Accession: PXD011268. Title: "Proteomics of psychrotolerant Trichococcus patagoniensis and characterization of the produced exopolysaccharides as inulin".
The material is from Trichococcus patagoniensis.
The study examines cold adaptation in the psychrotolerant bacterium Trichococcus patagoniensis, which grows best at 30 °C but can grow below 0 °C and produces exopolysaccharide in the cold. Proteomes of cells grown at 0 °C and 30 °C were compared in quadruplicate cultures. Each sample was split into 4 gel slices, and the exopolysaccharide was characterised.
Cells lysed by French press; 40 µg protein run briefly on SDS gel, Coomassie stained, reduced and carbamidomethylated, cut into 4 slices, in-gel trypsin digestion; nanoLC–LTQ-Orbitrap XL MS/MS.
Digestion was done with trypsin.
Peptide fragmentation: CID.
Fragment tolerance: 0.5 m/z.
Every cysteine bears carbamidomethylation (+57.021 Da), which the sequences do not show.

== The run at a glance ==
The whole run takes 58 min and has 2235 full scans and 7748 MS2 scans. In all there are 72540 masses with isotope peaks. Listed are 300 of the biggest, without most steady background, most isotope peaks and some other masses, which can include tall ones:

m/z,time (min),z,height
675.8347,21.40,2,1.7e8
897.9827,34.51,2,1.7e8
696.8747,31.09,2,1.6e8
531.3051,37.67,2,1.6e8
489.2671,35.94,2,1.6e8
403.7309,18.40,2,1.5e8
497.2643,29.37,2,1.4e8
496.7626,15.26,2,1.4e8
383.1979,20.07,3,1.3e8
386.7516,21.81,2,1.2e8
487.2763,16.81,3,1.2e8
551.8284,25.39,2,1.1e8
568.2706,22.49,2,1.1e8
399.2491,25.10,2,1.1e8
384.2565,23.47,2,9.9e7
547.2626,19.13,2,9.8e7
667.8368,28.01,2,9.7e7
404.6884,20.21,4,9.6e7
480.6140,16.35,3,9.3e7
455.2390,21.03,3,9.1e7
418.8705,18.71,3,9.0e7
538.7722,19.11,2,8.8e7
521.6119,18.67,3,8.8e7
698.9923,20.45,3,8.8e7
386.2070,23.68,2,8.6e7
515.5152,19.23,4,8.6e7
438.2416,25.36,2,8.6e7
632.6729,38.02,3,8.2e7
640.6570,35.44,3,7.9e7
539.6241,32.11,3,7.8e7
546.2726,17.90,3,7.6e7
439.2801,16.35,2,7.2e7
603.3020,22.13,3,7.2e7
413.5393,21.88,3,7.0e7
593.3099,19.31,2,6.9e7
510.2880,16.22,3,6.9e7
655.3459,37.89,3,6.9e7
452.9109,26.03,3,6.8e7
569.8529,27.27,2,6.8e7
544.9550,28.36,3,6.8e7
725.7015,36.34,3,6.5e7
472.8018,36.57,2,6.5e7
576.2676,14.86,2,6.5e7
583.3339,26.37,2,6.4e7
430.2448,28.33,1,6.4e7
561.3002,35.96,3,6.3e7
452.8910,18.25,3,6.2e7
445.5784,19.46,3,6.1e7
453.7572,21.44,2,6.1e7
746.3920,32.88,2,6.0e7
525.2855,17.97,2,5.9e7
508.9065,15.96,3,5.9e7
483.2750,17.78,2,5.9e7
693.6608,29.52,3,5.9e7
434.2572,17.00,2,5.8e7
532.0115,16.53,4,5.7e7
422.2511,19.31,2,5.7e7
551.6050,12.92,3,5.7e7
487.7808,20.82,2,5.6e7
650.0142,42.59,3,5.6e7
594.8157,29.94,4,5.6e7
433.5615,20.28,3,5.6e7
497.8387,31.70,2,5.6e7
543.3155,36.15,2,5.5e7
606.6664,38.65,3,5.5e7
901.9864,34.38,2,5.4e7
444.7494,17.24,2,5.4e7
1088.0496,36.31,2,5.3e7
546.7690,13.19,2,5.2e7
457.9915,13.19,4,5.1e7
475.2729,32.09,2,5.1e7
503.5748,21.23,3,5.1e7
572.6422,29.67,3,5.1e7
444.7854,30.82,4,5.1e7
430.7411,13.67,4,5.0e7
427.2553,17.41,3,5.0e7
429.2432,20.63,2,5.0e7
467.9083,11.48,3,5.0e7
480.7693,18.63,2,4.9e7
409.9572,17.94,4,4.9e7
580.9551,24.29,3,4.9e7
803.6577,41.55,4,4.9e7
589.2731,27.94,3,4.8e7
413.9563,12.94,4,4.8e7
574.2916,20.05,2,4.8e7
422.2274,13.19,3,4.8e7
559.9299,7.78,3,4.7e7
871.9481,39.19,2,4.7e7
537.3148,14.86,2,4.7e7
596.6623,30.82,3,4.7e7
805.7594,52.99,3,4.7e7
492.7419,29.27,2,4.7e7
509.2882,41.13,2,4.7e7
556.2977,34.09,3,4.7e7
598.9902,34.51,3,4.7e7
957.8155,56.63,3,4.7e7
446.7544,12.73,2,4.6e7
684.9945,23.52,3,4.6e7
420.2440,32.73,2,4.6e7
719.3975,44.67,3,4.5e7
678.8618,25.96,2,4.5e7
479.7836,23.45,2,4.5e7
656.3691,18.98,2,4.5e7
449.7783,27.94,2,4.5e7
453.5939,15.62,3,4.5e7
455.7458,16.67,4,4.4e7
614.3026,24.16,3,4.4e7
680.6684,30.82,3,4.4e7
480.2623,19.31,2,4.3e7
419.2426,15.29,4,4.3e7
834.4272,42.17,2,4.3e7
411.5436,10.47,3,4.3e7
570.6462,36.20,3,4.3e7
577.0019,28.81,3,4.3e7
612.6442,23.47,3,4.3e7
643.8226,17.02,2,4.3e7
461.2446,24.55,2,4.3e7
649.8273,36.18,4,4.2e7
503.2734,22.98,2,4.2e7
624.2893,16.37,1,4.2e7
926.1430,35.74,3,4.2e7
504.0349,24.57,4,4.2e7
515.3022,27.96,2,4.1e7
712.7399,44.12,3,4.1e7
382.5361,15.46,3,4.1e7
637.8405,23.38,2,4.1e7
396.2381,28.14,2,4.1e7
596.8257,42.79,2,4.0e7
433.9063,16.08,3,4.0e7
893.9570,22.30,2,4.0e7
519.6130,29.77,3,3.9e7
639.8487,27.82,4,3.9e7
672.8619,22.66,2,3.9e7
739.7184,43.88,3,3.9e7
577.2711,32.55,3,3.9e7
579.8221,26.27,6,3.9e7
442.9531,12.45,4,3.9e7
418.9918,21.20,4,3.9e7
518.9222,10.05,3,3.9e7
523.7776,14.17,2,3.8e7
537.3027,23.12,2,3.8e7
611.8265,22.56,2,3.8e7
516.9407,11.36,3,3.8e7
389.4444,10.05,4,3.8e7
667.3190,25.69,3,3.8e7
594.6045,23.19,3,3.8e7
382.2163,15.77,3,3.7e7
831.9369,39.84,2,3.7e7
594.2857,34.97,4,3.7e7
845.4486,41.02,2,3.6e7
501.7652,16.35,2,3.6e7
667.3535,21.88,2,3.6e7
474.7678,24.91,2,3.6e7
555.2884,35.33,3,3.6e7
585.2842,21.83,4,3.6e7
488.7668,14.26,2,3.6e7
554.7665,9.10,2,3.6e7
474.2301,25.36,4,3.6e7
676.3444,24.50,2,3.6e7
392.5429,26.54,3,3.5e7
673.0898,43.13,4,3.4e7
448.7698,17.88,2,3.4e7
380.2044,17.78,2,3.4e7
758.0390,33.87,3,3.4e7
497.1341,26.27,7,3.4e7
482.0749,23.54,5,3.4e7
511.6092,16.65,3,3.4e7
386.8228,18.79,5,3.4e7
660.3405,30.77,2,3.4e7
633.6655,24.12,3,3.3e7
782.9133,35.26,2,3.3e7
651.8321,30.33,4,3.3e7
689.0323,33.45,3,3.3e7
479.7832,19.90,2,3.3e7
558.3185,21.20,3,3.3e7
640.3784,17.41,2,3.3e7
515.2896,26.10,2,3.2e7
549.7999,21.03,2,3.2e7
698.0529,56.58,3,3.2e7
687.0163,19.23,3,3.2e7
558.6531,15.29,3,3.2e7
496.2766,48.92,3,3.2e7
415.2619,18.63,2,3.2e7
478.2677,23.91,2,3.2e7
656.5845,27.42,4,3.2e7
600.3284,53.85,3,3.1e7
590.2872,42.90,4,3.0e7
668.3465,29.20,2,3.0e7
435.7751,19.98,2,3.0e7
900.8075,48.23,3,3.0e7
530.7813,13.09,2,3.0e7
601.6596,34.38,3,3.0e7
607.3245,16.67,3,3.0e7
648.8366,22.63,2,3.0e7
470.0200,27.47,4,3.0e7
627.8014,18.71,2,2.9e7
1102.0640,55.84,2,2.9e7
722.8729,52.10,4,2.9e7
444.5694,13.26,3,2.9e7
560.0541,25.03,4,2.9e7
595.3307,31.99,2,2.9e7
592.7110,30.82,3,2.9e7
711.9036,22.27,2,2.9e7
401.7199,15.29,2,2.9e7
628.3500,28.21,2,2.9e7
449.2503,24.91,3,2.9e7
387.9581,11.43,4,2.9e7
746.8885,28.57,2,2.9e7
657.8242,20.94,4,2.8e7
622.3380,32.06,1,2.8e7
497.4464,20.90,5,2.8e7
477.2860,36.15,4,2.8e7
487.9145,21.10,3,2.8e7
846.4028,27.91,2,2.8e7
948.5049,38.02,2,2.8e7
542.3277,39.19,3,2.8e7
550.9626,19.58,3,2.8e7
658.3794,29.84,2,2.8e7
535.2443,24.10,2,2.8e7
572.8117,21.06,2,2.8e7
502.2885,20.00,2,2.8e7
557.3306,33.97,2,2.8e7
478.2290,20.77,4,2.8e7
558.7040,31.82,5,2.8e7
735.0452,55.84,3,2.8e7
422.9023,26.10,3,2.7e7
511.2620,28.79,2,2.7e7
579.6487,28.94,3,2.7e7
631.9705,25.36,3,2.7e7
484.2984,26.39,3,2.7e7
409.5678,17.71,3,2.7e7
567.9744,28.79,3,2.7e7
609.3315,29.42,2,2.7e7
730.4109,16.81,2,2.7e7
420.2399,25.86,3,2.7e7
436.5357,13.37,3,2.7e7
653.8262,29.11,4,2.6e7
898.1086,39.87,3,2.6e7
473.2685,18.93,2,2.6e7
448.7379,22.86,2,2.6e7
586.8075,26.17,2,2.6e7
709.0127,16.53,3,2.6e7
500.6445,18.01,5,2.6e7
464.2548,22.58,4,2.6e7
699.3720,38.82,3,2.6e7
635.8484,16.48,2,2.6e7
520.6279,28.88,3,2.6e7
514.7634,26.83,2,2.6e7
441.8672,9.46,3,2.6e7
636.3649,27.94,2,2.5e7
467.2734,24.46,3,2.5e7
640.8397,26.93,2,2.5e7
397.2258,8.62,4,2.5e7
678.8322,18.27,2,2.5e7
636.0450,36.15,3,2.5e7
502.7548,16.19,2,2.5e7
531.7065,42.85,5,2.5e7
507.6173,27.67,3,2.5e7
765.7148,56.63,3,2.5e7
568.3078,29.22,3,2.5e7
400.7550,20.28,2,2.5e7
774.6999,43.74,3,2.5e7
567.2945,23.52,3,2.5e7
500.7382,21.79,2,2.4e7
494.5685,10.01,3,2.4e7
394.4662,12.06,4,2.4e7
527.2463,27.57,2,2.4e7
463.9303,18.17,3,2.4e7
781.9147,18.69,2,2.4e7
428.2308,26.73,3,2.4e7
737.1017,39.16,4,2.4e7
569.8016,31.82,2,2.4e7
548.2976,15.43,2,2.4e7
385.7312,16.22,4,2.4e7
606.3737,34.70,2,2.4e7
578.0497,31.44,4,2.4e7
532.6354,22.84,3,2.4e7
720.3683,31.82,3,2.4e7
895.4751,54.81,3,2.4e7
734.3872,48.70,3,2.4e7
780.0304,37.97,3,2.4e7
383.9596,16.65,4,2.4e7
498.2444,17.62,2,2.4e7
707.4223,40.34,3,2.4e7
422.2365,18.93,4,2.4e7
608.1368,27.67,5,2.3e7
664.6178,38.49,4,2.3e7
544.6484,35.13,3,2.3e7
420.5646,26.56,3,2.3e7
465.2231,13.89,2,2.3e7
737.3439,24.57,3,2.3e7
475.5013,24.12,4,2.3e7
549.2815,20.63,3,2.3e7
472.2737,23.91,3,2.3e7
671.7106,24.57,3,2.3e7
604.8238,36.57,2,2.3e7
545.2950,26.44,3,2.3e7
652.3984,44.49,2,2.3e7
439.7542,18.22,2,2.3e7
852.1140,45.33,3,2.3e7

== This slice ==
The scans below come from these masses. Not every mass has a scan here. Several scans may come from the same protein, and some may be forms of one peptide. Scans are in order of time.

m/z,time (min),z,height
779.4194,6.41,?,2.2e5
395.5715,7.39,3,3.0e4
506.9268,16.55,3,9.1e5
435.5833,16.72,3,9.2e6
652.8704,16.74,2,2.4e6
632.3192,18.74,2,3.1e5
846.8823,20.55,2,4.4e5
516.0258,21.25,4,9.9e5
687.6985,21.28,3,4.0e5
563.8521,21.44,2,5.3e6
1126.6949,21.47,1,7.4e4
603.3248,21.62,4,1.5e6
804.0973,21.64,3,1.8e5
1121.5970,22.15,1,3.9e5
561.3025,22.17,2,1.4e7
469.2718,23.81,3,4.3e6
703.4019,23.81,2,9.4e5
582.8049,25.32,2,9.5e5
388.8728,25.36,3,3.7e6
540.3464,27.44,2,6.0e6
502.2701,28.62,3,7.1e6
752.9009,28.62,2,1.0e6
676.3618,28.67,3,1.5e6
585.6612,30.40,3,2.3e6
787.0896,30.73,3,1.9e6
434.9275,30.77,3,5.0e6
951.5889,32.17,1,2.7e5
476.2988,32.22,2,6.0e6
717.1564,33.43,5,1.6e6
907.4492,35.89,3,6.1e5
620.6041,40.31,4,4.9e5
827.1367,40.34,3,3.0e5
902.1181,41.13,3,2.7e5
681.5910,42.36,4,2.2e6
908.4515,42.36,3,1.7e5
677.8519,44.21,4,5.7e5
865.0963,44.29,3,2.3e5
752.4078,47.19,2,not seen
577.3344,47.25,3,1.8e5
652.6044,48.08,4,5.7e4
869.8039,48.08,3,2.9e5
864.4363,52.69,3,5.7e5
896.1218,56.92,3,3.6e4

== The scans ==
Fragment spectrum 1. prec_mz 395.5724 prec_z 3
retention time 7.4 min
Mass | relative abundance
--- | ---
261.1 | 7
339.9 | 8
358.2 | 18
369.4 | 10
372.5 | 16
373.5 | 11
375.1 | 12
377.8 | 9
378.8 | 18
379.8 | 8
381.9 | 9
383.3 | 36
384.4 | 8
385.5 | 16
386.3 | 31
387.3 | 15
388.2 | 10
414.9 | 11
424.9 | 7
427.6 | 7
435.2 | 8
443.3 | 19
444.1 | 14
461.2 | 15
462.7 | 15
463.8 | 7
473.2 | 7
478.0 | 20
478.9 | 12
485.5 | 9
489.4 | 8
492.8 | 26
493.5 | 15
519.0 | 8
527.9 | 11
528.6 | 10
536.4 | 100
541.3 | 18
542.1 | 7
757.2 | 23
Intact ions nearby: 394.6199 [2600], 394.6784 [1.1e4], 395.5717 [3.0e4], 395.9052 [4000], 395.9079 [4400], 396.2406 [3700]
Matched peaks: y2 +NK 261.1, y4 +AE 461.2, y9^2 492.8, y10^2 +S 536.4, y10^3 358.2, b9^2 462.7
Ranked matches: {"ISVKPAKAENK": 0.99}
From: ATP-dependent Clp protease ATP-binding subunit ClpC (C8U37_12244, A0A2T5IC84)

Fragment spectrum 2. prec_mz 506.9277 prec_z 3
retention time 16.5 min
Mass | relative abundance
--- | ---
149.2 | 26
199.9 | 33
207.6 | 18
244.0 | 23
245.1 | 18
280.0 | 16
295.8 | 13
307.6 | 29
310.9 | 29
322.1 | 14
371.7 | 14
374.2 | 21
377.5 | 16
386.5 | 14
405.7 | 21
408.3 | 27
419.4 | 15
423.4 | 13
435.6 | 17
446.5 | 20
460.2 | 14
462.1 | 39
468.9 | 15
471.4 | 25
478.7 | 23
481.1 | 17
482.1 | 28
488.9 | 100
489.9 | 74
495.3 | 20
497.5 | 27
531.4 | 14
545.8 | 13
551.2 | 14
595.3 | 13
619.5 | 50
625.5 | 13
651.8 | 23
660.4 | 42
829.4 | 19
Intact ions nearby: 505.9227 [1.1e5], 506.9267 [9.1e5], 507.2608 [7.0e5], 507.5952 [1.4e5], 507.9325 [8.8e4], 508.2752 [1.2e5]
Matched peaks: no assignments
Ranked matches: none found

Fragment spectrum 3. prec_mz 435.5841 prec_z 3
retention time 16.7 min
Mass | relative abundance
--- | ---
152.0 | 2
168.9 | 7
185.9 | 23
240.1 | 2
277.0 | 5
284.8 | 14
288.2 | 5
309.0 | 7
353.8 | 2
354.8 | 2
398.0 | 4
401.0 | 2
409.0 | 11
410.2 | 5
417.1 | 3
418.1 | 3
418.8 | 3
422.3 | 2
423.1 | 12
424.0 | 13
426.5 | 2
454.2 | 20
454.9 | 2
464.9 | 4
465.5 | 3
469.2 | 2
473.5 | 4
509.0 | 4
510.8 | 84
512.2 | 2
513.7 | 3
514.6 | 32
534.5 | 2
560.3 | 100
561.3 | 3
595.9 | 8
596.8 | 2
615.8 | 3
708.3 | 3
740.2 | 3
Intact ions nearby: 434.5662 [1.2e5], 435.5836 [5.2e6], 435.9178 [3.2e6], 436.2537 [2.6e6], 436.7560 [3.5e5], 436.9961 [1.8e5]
Matched peaks: y4 595.9, y7^2 +TPL 454.2, y8^2 +L 510.8, b2 +RK 284.8, b3 +L 398.0, y4 13C 596.8
Ranked matches: {"RKLTPLEEYR": 0.80, "something unlisted": 0.20}
From: Probable multidrug resistance protein NorM (C8U37_12016, A0A2T5IDD1), if the peptide is right

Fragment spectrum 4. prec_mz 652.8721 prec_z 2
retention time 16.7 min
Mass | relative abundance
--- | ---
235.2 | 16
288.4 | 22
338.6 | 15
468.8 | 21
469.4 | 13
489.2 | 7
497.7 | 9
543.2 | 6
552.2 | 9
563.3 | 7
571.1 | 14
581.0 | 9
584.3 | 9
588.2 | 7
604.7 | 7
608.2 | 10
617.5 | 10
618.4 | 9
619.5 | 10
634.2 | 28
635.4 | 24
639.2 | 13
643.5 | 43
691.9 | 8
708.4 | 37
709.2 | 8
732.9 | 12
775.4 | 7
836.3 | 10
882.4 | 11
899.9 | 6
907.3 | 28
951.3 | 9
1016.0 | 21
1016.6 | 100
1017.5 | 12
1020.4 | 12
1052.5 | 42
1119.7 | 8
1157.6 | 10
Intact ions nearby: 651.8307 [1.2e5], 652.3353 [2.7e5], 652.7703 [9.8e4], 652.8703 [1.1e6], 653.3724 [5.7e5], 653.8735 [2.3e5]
Matched peaks: y7 907.3, y8 +L 1020.4, p-H2O^2 643.5
Ranked matches: {"RKLTPLEEYR": 0.90}
From: Probable multidrug resistance protein NorM (C8U37_12016, A0A2T5IDD1)

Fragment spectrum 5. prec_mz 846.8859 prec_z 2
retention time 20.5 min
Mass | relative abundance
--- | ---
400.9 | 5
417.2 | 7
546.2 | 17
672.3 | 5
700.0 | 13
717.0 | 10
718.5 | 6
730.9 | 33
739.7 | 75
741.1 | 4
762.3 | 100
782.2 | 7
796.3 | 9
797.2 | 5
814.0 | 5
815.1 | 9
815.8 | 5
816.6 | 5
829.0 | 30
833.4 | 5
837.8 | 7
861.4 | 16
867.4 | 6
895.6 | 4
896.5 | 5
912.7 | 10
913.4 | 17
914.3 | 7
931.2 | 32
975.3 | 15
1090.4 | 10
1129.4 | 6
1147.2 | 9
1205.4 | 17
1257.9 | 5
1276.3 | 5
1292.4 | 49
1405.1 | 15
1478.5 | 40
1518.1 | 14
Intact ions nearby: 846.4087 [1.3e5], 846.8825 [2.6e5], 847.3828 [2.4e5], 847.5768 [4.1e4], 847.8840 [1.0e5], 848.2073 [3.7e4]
Matched peaks: y3 +ELR 417.2, y4 +E 546.2, y6 +SE 762.3, y7 +V 861.4, y8 +N 975.3, y9 +D 1090.4, y10 +D 1205.4, y11 +S 1292.4, y13 +GE 1478.5, y13^2 739.7, y14^2 +I 796.3, b4 400.9, b9 931.2, b11 +SE 1147.2, b12 +E 1276.3, y13-H2O^2 730.9, b7-H2O 700.0, b8-H2O 814.0, b8-NH3 815.1, b9-H2O 913.4, b11-H2O 1129.4, p-H2O^2 837.8
Ranked matches: {"TIGESDDNVSEEELR": 0.99}
From: CBS domain containing-hemolysin-like protein (C8U37_10130, A0A2T5IQU8)

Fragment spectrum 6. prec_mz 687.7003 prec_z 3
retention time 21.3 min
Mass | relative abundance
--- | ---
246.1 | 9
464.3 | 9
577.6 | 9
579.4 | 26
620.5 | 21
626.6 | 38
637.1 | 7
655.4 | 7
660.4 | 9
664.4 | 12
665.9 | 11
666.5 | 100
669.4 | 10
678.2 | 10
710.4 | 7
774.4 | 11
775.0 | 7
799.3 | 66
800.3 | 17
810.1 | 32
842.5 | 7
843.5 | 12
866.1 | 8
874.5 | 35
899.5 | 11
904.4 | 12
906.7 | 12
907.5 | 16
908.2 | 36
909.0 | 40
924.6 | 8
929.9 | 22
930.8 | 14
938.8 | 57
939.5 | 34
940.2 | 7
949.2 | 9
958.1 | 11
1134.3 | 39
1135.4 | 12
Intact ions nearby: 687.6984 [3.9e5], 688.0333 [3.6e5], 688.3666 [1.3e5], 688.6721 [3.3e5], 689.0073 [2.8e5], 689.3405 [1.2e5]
Matched peaks: y2 +VK 246.1, y7 799.3, y8^2 +K 464.3, y10^2 +TE 579.4, y11^2 +D 637.1, y12^2 +M[Oxidation] 710.4, y13^2 +K 774.4, y14^2 +A 810.1, y15^2 +E 874.5, y16^2 +E 938.8, y16^3 626.6, b8 904.4, b10 +TE 1134.3, b16^2 908.2, b17^2 +V 958.1, y16-H2O^2 929.9, b16-H2O^2 899.5, y7 13C 800.3, b10 13C 1135.4
Ranked matches: {"AIEEAKM[Oxidation]DTEKPTLIEVK": 0.99}
From: Transketolase (C8U37_11147, A0A2T5IJH5)

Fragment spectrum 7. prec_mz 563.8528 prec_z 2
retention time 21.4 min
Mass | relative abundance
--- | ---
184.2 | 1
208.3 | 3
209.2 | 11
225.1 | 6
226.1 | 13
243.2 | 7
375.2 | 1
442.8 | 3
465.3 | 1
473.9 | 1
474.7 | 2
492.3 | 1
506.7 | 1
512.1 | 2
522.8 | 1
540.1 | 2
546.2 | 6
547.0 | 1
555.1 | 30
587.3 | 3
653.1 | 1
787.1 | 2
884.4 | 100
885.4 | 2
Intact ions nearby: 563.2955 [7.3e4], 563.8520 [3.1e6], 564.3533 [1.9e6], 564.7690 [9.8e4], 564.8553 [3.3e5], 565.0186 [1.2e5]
Matched peaks: y5 587.3, y8 +PTV 884.4, y8^2 442.8, b2 +NK 243.2, b5 +PTV 540.1, b2-H2O 225.1, b2-NH3 226.1, p-H2O^2 555.1, y8 13C 885.4
Ranked matches: {"NKPTVLVLSR": 0.99}
From: Transketolase (C8U37_11147, A0A2T5IJH5)

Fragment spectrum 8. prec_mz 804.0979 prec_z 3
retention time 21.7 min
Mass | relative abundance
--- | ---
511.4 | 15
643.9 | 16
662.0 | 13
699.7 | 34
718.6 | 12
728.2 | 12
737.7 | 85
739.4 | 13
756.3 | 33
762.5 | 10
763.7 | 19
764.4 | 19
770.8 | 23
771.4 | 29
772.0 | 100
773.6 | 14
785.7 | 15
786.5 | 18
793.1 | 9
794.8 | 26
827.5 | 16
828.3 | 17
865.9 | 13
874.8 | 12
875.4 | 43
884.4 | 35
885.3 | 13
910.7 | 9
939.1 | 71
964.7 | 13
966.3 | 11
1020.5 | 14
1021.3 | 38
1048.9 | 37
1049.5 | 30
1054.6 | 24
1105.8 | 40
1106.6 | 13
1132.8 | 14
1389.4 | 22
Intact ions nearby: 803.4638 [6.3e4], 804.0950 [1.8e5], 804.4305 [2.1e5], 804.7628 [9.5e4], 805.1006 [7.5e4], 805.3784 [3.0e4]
Matched peaks: y8 756.3, y9 +A 827.5, y10 +G 884.4, y11 +H 1021.3, y11^2 511.4, y17^2 762.5, y19^2 +PK 875.4, y20^2 +A 910.7, y21^2 +G 939.1, y22^2 +Y 1020.5, y23^2 +G 1048.9, y23^3 699.7, y24^2 +I 1105.8, y24^3 737.7, b16^2 763.7, b18^2 +GA 828.3, b23^2 1054.6, b25^2 +GV 1132.8, y19-H2O^2 865.9, y10 13C 885.3
Ranked matches: {"TVIGYGAPKAGTSSVHGAPIGADGVK": 0.99}
From: Transketolase (C8U37_11147, A0A2T5IJH5)

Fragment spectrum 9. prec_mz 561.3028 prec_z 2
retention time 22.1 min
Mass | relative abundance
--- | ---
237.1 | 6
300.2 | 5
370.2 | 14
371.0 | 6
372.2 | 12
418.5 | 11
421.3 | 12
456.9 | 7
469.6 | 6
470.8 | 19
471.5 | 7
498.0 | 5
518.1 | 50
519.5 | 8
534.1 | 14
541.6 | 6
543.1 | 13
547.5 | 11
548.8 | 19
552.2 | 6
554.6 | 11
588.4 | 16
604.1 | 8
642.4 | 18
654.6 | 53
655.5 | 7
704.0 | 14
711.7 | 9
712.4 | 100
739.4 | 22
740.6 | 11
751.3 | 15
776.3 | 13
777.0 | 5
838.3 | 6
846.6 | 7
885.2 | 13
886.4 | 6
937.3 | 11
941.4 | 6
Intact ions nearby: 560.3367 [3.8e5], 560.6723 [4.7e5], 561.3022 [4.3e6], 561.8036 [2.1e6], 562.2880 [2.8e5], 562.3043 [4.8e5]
Matched peaks: y6 588.4, y7 +Y 751.3, y9 +DA 937.3, b5 534.1, b7 +GI 704.0, p-H2O^2 552.2
Ranked matches: {"LADAYGITAAR": 0.90}
From: Acetolactate synthase (C8U37_10844, A0A2T5IKX7)

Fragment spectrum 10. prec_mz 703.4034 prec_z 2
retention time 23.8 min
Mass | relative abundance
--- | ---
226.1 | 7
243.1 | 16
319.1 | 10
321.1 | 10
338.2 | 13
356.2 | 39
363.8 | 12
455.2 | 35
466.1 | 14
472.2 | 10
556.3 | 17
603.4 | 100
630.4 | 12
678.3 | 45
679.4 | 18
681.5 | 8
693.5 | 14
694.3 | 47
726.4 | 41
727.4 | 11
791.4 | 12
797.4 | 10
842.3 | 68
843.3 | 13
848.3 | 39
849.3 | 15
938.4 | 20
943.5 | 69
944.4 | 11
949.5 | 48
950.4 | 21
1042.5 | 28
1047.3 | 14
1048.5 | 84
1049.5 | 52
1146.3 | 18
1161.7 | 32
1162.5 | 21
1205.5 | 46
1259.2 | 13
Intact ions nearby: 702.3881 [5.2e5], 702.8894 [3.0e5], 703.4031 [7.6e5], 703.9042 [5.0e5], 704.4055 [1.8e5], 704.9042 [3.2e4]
Matched peaks: y5 630.4, y7 +PD 842.3, y8 +T 943.5, y8^2 472.2, y9 +V 1042.5, y10 +Y 1205.5, y10^2 603.4, y2-NH3 243.1, p-H2O^2 694.3, y7 13C 843.3, y8 13C 944.4
Ranked matches: {"TVYVTPDKELIK": 0.99}
From: Rqc2 homolog RqcH (rqcH, A0A2T5IL44)

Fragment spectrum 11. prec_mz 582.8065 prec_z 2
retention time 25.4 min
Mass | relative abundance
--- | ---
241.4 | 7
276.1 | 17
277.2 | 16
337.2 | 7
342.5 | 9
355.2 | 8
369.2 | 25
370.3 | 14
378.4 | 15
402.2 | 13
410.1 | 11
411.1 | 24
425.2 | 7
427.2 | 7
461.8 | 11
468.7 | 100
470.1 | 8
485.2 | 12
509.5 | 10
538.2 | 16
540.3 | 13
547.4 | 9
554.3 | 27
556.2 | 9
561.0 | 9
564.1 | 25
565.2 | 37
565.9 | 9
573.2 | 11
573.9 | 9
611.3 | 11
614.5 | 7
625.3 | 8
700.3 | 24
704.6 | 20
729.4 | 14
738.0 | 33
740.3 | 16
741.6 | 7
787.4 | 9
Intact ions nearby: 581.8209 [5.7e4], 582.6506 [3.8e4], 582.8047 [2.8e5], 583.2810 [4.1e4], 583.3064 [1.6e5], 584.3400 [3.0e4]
Matched peaks: y3 +RHD 427.2, y4 +L 540.3, y5 +A 611.3, y6 +E 740.3, y8^2 +PV 468.7, b4 425.2, b5 +E 554.3, b6 +A 625.3, y3-NH3 410.1, p-H2O^2 573.9
Ranked matches: {"LDPVEALRHD": 0.99}
From: ABC-type lipoprotein export system ATPase subunit (C8U37_104133, A0A2T5INV0)

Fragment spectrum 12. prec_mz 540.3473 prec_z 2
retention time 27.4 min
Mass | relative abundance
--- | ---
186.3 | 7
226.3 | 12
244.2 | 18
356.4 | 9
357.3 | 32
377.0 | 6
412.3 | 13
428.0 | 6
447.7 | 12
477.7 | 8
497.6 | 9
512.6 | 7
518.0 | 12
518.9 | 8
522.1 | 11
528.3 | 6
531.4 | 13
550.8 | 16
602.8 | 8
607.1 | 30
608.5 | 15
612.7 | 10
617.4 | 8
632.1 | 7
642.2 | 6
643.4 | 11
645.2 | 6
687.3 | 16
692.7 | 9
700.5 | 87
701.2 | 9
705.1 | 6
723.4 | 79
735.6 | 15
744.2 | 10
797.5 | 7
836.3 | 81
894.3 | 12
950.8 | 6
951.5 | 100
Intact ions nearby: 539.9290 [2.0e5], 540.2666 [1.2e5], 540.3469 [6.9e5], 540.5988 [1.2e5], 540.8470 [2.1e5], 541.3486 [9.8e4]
Matched peaks: y2 +PK 244.2, y3 +I 357.3, y7 797.5, y8 +P 894.3, y8^2 447.7, y9 +G 951.5, b2 +KG 186.3, b6 608.5, b7 +D 723.4, b8 +I 836.3, p-H2O^2 531.4
Ranked matches: {"KGPIVIDIPK": 0.99}
From: Acetolactate synthase (C8U37_10844, A0A2T5IKX7)

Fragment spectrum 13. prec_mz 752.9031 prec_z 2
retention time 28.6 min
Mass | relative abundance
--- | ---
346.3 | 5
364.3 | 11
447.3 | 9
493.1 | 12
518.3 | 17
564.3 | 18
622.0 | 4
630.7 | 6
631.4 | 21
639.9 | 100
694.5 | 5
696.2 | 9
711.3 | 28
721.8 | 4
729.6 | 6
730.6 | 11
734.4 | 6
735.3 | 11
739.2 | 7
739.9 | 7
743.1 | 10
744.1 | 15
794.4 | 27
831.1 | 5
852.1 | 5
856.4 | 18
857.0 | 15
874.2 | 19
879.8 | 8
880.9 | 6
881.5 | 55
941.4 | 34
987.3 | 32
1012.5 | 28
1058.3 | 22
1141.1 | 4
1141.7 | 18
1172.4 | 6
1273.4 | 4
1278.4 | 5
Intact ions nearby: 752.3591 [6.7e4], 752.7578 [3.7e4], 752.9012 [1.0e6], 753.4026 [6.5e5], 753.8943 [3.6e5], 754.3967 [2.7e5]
Matched peaks: y4 447.3, y5 +A 518.3, y6 +L 631.4, y7 +Y 794.4, y8 +F 941.4, y9 +A 1012.5, y10 +E 1141.7, y11 +H 1278.4, y11^2 639.9, y12^2 +I 696.2, b3 +IIH 364.3, b4 +E 493.1, b5 +A 564.3, b6 +F 711.3, b7 +Y 874.2, b8 +L 987.3, b9 +A 1058.3, b10 +N 1172.4, b11 +T 1273.4, b3-H2O 346.3, b7-H2O 856.4, p-H2O^2 744.1
Ranked matches: {"IIHEAFYLANTGR": 0.99}
From: Acetolactate synthase (C8U37_10844, A0A2T5IKX7)

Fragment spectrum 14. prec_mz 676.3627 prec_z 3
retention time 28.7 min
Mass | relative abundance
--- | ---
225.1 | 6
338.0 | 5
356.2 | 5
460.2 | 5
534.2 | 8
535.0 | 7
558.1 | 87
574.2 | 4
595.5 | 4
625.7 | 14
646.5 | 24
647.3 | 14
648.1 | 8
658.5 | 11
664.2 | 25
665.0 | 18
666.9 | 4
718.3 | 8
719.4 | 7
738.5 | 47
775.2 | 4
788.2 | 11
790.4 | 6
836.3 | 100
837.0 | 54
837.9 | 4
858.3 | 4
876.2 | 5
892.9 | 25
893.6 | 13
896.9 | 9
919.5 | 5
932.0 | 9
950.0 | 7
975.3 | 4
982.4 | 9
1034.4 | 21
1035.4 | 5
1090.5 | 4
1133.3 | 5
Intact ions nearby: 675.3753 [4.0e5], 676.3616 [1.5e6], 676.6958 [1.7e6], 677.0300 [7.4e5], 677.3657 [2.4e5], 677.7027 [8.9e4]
Matched peaks: y5 574.2, y7 +TD 790.4, y8 +E 919.5, y8^2 460.2, y9 +D 1034.4, y10 +V 1133.3, y12^2 +GT 646.5, y14^2 +LA 738.5, y15^2 +V 788.2, y16^2 +P 836.3, y16^3 558.1, y17^2 +L 892.9, y18^2 +N 950.0, b3 +QNL 356.2, b2-H2O 225.1, b3-H2O 338.0, b5-H2O 534.2, b8-H2O 775.2, b11-H2O 1090.5, b18-H2O^2 932.0, b17-NH3^2 or b17-H2O^2 896.9, y9 13C 1035.4
Ranked matches: {"QNLPVLAGTVDETDEKVAK": 0.99}
From: Transketolase (C8U37_11147, A0A2T5IJH5)

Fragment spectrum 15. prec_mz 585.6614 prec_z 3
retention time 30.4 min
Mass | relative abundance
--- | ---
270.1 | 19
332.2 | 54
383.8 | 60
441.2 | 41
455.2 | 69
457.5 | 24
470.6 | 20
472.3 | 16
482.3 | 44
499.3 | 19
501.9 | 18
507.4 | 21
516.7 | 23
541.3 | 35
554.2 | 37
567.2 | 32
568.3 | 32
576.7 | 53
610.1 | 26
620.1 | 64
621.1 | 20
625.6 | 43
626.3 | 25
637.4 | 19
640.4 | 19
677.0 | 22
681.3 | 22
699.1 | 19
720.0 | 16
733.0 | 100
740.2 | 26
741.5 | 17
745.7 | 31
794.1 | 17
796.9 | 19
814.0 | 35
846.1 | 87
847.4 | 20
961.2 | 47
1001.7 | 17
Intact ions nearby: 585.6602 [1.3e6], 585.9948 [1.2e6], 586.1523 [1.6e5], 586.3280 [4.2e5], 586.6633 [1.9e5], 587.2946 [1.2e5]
Matched peaks: y6 620.1, y7 +I 733.0, y8 +L 846.1, y9 +D 961.2, y12^2 +KAI 637.4, b2 +RL 270.1, b5 +PDK 610.1, b7 +AI 794.1, b8^2 +D 455.2, b11^2 +LID 625.6, y9-H2O^2 472.3, b6 or b12-H2O^2 681.3, y6 13C 621.1
Ranked matches: {"RLPDKAIDLIDESAAK": 0.99}
From: ATP-dependent Clp protease ATP-binding subunit ClpC (C8U37_12244, A0A2T5IC84)

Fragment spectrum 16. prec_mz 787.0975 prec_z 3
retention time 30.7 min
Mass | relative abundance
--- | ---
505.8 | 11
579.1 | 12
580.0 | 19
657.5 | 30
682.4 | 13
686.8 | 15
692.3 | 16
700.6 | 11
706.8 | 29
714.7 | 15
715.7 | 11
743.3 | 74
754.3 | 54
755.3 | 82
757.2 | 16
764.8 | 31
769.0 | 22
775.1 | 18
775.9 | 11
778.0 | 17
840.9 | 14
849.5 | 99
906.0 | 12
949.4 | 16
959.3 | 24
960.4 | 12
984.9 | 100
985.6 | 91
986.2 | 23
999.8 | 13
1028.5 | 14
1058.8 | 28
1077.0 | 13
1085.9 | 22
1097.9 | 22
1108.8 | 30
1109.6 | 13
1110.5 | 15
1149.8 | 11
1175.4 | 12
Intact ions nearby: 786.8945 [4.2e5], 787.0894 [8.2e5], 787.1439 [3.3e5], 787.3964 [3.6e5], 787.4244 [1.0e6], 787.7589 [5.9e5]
Matched peaks: y13^2 743.3, y15^2 +LV 849.5, y16^2 +I 906.0, y17^2 +S 949.4, y19^2 +GT 1028.5, b15^2 764.8
Ranked matches: {"STDGTSILVGKNNLQNDQLTLK": 0.90}
From: Rqc2 homolog RqcH (rqcH, A0A2T5IL44)

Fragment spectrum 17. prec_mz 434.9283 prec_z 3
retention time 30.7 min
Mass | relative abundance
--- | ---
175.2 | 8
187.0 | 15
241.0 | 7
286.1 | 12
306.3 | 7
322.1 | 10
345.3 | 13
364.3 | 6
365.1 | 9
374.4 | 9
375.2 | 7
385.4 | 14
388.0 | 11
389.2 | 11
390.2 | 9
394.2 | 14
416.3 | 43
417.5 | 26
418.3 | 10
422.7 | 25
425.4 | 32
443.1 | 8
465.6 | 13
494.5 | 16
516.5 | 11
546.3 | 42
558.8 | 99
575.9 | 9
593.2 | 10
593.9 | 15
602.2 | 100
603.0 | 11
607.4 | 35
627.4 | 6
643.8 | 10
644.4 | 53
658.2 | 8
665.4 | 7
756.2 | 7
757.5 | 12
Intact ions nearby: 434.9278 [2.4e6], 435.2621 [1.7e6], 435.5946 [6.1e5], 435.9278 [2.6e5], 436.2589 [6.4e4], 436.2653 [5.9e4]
Matched peaks: y4 418.3, y5 +Q 546.3, y10^2 558.8, y11^2 +S 602.2, b2 +VS 187.0, b6 644.4, b7 +I 757.5, b6-NH3 627.4
Ranked matches: {"VSSKEIIQALSK": 0.90}
From: Transketolase (C8U37_11147, A0A2T5IJH5)

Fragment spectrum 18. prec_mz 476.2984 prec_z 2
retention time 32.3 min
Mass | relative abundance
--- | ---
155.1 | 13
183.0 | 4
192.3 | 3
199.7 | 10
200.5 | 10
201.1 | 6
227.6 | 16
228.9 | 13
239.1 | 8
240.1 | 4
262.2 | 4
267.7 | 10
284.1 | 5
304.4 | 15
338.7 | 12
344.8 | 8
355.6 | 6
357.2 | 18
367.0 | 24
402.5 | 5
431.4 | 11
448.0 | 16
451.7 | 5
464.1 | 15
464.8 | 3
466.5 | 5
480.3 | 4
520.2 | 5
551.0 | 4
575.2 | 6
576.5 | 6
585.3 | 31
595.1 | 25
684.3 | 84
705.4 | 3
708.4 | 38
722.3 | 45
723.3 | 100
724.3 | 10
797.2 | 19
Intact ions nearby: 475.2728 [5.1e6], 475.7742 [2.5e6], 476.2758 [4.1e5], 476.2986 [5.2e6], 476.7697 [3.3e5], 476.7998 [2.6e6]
Against scan 12, the neutral mass is about 128.10 Da lighter. Recurring here: scan 12's y3, y7 and y8^2. Moved by the same mass: scan 12's b6 to 480.3 (b5 here), b7 to 595.1 (b6 here), b8 to 708.4 (b7 here).
Matched peaks: y3 +IPK 357.2, y5 +ID 585.3, y6 +V 684.3, y7 +I 797.2, y8^2 +P 448.0, b2 +GP 155.1, b4 +IV 367.0, b5 +I 480.3, b6 +D 595.1, b7 +I 708.4, y4-H2O^2 227.6
Ranked matches: {"GPIVIDIPK": 0.99}
From: Acetolactate synthase (C8U37_10844, A0A2T5IKX7)

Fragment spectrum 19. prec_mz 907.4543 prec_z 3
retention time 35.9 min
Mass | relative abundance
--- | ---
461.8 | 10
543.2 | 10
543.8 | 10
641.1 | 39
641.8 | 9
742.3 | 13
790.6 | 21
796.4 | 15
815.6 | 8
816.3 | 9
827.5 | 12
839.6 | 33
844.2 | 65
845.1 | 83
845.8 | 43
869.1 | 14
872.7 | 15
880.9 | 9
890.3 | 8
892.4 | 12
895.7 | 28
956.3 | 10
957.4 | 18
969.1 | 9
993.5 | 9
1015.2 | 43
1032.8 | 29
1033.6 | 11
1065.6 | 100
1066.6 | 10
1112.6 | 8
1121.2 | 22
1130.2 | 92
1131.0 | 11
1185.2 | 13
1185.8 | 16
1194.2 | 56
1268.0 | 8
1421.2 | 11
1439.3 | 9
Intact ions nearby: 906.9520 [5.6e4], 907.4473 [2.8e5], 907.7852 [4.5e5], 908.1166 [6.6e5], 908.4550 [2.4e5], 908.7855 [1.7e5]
Matched peaks: y11^3 461.8, y12^2 +T 742.3, y13^2 +M[Oxidation] 816.3, y14^2 +G 844.2, y16^2 +II 957.4, y17^2 +D 1015.2, y18^2 +T 1065.6, y19^2 +E 1130.2, y20^2 +Q 1194.2, y20^3 796.4, y21^2 +F 1268.0, y21^3 845.8, b9 1033.6, y19-H2O^2 1121.2, y20-H2O^2 1185.2, b16^2 or y22^3 869.1
Ranked matches: {"DAFQETDIIGM[Oxidation]TTPVTKYNYQIR": 0.99}
From: Acetolactate synthase (C8U37_10844, A0A2T5IKX7)

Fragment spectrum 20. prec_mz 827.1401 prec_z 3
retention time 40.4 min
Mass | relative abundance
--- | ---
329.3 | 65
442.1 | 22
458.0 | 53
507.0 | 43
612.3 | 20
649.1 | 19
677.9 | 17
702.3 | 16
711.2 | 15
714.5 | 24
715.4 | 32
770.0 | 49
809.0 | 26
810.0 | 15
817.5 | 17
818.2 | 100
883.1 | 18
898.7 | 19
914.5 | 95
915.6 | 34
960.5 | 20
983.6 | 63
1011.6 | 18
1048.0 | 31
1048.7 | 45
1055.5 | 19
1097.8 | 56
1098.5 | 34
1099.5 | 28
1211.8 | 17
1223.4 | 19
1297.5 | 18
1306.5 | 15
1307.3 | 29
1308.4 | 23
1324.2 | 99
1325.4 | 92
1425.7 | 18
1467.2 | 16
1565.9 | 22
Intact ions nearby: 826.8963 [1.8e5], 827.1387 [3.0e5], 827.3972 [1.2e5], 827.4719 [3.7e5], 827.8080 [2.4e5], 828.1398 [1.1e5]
Matched peaks: y6 702.3, y7 +D 817.5, y8 +P 914.5, y8^2 458.0, y17^2 898.7, y19^2 +GL 983.6, y20^2 +E 1048.0, y21^2 +V 1097.8, y22^3 +I 770.0, b10 1011.6, b12^2 +IV 612.3, b16 1565.9, y8 13C 915.6
Ranked matches: {"TAIVEGLAQKIVAGDVPDTLANKR": 0.99}
From: ATP-dependent Clp protease ATP-binding subunit ClpC (C8U37_12244, A0A2T5IC84)

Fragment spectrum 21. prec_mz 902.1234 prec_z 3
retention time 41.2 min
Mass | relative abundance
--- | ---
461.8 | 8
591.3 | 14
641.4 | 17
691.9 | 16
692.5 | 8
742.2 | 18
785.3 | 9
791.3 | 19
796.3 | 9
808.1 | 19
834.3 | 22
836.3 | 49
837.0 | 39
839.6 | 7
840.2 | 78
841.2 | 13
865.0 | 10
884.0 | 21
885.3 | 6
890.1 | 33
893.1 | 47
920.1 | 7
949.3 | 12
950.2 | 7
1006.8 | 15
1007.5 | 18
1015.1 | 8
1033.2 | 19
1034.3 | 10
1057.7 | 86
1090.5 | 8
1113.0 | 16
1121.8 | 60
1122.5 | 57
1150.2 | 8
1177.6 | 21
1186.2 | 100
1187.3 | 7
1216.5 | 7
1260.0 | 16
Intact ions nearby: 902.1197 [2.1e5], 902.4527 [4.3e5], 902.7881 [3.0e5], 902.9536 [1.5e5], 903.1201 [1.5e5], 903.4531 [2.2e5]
Against scan 19, the neutral mass is about 15.99 Da lighter. Recurring here: scan 19's b9 and y12^2. Moved by the same mass, divided by the ion's charge: that scan's y13^2 to 808.1, y14^2 to 836.3, y16^2 to 949.3, y17^2 to 1007.5, y18^2 to 1057.7.
Matched peaks: y10^2 641.4, y11^2 +T 691.9, y12^2 +T 742.2, y13^2 +M 808.1, y14^2 +G 836.3, y15^2 +I 893.1, y16^2 +I 949.3, y17^2 +D 1007.5, y18^2 +T 1057.7, y19^2 +E 1121.8, y20^2 +Q 1186.2, y21^2 +F 1260.0, y21^3 840.2, b5 591.3, b8 +TDI 920.1, b9 +I 1033.2, b10 +G 1090.5, y19-H2O^2 1113.0, b4 or y11^3 461.8, b9 13C 1034.3
Ranked matches: {"DAFQETDIIGMTTPVTKYNYQIR": 0.99}
From: Acetolactate synthase (C8U37_10844, A0A2T5IKX7)

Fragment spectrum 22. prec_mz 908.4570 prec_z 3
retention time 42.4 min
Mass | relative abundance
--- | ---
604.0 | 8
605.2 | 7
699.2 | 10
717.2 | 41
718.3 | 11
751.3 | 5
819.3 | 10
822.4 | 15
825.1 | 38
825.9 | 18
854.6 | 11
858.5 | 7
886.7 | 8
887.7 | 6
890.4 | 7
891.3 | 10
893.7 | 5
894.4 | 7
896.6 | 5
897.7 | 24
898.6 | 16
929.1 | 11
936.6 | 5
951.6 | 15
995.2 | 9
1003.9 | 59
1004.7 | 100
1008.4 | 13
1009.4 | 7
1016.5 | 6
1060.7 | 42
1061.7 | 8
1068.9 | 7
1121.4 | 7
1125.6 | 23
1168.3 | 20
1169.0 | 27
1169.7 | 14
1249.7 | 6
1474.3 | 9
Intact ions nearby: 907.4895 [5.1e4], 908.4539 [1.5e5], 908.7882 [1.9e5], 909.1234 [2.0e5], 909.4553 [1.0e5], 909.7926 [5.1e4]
Matched peaks: y7 751.3, y8 +A 822.4, y10 +AD 1008.4, y11 +L 1121.4, y12 +K 1249.7, y16^2 854.6, y17^2 +S 897.7, y19^2 +PD 1003.9, y20^2 +I 1060.7, y21^2 +E 1125.6, y22^2 +S 1169.0, y23^3 +H 825.1, b5 604.0, b6 +I 717.2, b8 +PD 929.1, b9 +S 1016.5, b13 1474.3, b15^2 +KL 858.5, b16^2 +A 893.7, b17^2 +D 951.6, b6-H2O 699.2, b6 13C 718.3, y10 13C 1009.4
Ranked matches: {"YSHSEIPDSPDFVKLADAYGITAAR": 0.99}
From: Acetolactate synthase (C8U37_10844, A0A2T5IKX7)

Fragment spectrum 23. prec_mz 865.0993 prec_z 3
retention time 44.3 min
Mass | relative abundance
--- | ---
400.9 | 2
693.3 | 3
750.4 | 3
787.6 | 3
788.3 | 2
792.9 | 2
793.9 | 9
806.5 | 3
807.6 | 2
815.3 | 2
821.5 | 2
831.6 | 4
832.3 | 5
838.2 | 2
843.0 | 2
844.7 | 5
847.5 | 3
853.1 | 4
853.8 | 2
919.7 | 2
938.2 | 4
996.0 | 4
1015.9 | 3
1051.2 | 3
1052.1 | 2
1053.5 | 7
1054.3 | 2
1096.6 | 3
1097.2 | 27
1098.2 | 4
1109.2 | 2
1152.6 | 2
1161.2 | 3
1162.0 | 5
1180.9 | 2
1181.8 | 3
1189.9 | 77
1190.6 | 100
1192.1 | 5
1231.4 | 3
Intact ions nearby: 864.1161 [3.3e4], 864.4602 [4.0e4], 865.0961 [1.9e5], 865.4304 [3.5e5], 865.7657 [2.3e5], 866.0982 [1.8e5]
Matched peaks: y6 693.3, y7 +I 806.5, y8 +L 919.7, y17^2 996.0, y18^2 +D 1053.5, y19^2 +S 1097.2, y21^2 +GE 1189.9, y21^3 793.9, b8 832.3, b8-NH3 815.3, y7 13C 807.6
Ranked matches: {"TIGESDDNVSEEELRLIMSQSLK": 0.99}
From: CBS domain containing-hemolysin-like protein (C8U37_10130, A0A2T5IQU8)

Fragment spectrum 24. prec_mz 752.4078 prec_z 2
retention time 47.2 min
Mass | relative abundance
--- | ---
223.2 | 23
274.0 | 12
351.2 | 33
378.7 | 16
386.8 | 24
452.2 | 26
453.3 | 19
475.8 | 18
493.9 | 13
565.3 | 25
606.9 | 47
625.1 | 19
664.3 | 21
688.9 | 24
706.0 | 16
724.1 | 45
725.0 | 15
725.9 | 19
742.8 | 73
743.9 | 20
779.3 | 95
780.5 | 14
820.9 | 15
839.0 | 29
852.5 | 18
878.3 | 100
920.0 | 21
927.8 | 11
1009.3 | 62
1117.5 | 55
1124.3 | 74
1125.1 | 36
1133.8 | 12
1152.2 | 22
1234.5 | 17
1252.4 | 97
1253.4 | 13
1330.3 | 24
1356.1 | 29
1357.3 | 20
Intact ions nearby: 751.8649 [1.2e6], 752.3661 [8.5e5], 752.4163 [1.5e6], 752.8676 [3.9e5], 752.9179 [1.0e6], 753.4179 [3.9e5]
Matched peaks: no assignments
Ranked matches: unidentified

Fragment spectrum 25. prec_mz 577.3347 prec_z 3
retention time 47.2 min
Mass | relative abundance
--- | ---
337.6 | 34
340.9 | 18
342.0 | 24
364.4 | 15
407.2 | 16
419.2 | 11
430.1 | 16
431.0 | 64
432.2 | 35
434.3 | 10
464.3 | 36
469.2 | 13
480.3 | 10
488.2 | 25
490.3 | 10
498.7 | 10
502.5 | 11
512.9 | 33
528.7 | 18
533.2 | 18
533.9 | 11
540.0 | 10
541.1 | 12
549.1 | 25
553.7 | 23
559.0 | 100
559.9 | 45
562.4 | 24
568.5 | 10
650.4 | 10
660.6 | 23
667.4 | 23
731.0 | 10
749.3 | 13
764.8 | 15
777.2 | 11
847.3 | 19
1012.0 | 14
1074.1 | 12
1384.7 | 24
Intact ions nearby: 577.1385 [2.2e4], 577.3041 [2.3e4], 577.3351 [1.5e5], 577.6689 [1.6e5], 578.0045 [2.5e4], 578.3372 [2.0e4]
Matched peaks: no assignments
Ranked matches: no reliable match

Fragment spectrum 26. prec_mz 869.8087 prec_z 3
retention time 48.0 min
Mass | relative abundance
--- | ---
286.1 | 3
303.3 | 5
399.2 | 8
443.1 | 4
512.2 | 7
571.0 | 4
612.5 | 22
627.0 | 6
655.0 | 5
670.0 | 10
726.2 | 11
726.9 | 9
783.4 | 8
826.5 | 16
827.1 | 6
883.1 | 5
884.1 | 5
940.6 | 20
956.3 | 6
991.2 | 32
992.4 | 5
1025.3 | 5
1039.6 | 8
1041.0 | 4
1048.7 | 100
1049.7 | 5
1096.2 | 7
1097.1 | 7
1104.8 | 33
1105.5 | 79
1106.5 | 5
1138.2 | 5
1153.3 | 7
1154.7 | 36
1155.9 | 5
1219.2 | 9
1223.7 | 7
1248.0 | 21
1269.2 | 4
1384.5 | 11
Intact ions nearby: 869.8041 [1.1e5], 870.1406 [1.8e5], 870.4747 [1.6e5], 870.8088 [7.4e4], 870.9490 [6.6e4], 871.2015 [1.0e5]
Matched peaks: y10 1223.7, y10^2 612.5, y11^2 +D 670.0, y12^2 +L 726.2, y13^2 +I 783.4, y14^2 +S 826.5, y15^2 +L 883.1, y16^2 +D 940.6, y17^2 +T 991.2, y18^2 +D 1048.7, y19^2 +L 1105.5, y20^2 +V 1154.7, y21^2 +E 1219.2, y22^2 +G 1248.0, b4 399.2, b5 +L 512.2, b9 956.3, b13 1384.5, b21^2 1153.3, y2-NH3 286.1, b10-H2O 1025.3
Ranked matches: {"IGEVLDTDLSILDPIEPQKIDQR": 0.99}
From: ATP-binding cassette subfamily B protein (C8U37_103172, A0A2T5IPN1)

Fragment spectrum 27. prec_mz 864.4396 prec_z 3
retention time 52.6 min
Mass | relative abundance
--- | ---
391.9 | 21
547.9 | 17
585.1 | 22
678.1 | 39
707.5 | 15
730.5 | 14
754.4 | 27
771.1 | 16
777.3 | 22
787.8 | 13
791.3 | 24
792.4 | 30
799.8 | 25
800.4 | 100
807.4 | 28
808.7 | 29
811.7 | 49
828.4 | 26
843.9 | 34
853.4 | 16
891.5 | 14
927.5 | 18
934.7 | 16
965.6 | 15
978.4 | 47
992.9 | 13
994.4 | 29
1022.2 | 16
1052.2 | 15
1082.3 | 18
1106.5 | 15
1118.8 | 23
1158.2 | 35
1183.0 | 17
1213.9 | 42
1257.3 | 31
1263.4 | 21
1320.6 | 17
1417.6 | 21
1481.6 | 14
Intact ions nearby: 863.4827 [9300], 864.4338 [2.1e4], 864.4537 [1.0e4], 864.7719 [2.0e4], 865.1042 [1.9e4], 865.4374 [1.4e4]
Matched peaks: no assignments
Ranked matches: no peptide assigned

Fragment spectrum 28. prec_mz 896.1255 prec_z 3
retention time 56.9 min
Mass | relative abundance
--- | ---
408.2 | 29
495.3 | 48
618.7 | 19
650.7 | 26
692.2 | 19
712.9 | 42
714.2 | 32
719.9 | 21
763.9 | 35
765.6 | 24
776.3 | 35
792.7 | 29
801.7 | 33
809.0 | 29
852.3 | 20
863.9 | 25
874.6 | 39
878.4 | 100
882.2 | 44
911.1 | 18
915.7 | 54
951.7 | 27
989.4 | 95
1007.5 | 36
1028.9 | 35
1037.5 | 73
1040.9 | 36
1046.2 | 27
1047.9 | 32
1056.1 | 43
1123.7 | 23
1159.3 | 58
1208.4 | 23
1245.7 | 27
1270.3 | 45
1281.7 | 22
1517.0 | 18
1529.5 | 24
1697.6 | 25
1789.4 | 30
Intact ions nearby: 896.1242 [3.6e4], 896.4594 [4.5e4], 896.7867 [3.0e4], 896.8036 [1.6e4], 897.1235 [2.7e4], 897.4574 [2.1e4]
Matched peaks: y8 989.4, y8^2 495.3, y10 +GI 1159.3, b13^2 714.2, b14^2 +T 763.9, b15^2 +G 792.7, b16 +I 1697.6, b23^2 1270.3
Ranked matches: {"VTENDVAEVVALWTGIPVNQM[Oxidation]EQK": 0.60, "something unlisted": 0.40}
From: ATP-dependent Clp protease ATP-binding subunit ClpC (C8U37_12244, A0A2T5IC84), if the peptide is right

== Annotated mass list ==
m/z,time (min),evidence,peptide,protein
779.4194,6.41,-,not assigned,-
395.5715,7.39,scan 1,ISVKPAKAENK,ATP-dependent Clp protease ATP-binding subunit ClpC (A0A2T5IC84)
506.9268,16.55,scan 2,not assigned,-
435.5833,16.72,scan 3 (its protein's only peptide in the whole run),RKLTPLEEYR (uncertain),"Probable multidrug resistance protein NorM (A0A2T5IDD1), if the peptide is right (rests on one peptide)"
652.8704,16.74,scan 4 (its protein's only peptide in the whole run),RKLTPLEEYR,Probable multidrug resistance protein NorM (A0A2T5IDD1) (rests on one peptide)
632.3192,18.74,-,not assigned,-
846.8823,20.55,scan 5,TIGESDDNVSEEELR,CBS domain containing-hemolysin-like protein (A0A2T5IQU8)
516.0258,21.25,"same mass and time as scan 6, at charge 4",AIEEAKM[Oxidation]DTEKPTLIEVK,Transketolase (A0A2T5IJH5)
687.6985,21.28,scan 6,AIEEAKM[Oxidation]DTEKPTLIEVK,Transketolase (A0A2T5IJH5)
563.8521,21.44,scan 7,NKPTVLVLSR,Transketolase (A0A2T5IJH5)
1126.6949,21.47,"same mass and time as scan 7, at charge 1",NKPTVLVLSR,Transketolase (A0A2T5IJH5)
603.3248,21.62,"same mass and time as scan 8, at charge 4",TVIGYGAPKAGTSSVHGAPIGADGVK,Transketolase (A0A2T5IJH5)
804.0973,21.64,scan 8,TVIGYGAPKAGTSSVHGAPIGADGVK,Transketolase (A0A2T5IJH5)
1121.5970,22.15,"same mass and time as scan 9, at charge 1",LADAYGITAAR,Acetolactate synthase (A0A2T5IKX7)
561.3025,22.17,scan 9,LADAYGITAAR,Acetolactate synthase (A0A2T5IKX7)
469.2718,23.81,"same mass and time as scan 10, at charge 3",TVYVTPDKELIK,rqcH
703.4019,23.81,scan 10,TVYVTPDKELIK,rqcH
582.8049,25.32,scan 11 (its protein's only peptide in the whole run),LDPVEALRHD,ABC-type lipoprotein export system ATPase subunit (A0A2T5INV0) (rests on one peptide)
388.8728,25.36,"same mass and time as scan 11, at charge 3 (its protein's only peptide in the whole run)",LDPVEALRHD,ABC-type lipoprotein export system ATPase subunit (A0A2T5INV0) (rests on one peptide)
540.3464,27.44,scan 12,KGPIVIDIPK,Acetolactate synthase (A0A2T5IKX7)
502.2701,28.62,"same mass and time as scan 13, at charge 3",IIHEAFYLANTGR,Acetolactate synthase (A0A2T5IKX7)
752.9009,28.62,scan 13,IIHEAFYLANTGR,Acetolactate synthase (A0A2T5IKX7)
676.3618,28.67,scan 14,QNLPVLAGTVDETDEKVAK,Transketolase (A0A2T5IJH5)
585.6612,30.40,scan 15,RLPDKAIDLIDESAAK,ATP-dependent Clp protease ATP-binding subunit ClpC (A0A2T5IC84)
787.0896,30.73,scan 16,STDGTSILVGKNNLQNDQLTLK,rqcH
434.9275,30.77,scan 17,VSSKEIIQALSK,Transketolase (A0A2T5IJH5)
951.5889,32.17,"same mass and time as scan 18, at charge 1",GPIVIDIPK,Acetolactate synthase (A0A2T5IKX7)
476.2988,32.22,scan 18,GPIVIDIPK,Acetolactate synthase (A0A2T5IKX7)
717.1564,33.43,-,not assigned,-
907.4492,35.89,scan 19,DAFQETDIIGM[Oxidation]TTPVTKYNYQIR,Acetolactate synthase (A0A2T5IKX7)
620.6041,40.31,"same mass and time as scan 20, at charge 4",TAIVEGLAQKIVAGDVPDTLANKR,ATP-dependent Clp protease ATP-binding subunit ClpC (A0A2T5IC84)
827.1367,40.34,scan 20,TAIVEGLAQKIVAGDVPDTLANKR,ATP-dependent Clp protease ATP-binding subunit ClpC (A0A2T5IC84)
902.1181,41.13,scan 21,DAFQETDIIGMTTPVTKYNYQIR,Acetolactate synthase (A0A2T5IKX7)
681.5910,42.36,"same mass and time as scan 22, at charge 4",YSHSEIPDSPDFVKLADAYGITAAR,Acetolactate synthase (A0A2T5IKX7)
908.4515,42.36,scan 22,YSHSEIPDSPDFVKLADAYGITAAR,Acetolactate synthase (A0A2T5IKX7)
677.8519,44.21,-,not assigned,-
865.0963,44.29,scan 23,TIGESDDNVSEEELRLIMSQSLK,CBS domain containing-hemolysin-like protein (A0A2T5IQU8)
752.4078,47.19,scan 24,not assigned,-
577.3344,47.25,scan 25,not assigned,-
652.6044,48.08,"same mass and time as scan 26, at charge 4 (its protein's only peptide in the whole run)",IGEVLDTDLSILDPIEPQKIDQR,ATP-binding cassette subfamily B protein (A0A2T5IPN1) (rests on one peptide)
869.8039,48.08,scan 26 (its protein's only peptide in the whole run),IGEVLDTDLSILDPIEPQKIDQR,ATP-binding cassette subfamily B protein (A0A2T5IPN1) (rests on one peptide)
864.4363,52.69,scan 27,not assigned,-
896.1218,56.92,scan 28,VTENDVAEVVALWTGIPVNQM[Oxidation]EQK (uncertain),"ATP-dependent Clp protease ATP-binding subunit ClpC (A0A2T5IC84), if the peptide is right"

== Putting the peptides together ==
- Scans 1, 15 and 20: 3 peptides of ATP-dependent Clp protease ATP-binding subunit ClpC (C8U37_12244, A0A2T5IC84). These scans cover residues 222-245, 393-408 and 810-820 of its 828 residues. Scan 28 may belong here too.
- Scans 5 and 23: 2 peptides of CBS domain containing-hemolysin-like protein (C8U37_10130, A0A2T5IQU8). These scans cover residues 172-194 of its 456 residues.
- Scans 6, 7, 8, 14 and 17: 5 peptides of Transketolase (C8U37_11147, A0A2T5IJH5). These scans cover residues 230-273, 358-369 and 511-539 of its 664 residues.
- Scans 9, 12, 13, 18, 19, 21 and 22: 6 peptides of Acetolactate synthase (C8U37_10844, A0A2T5IKX7). These scans cover residues 116-138, 146-168 and 493-517 of its 566 residues.
- Scans 10 and 16: 2 peptides of Rqc2 homolog RqcH (rqcH, A0A2T5IL44). These scans cover residues 452-473 and 551-562 of its 567 residues.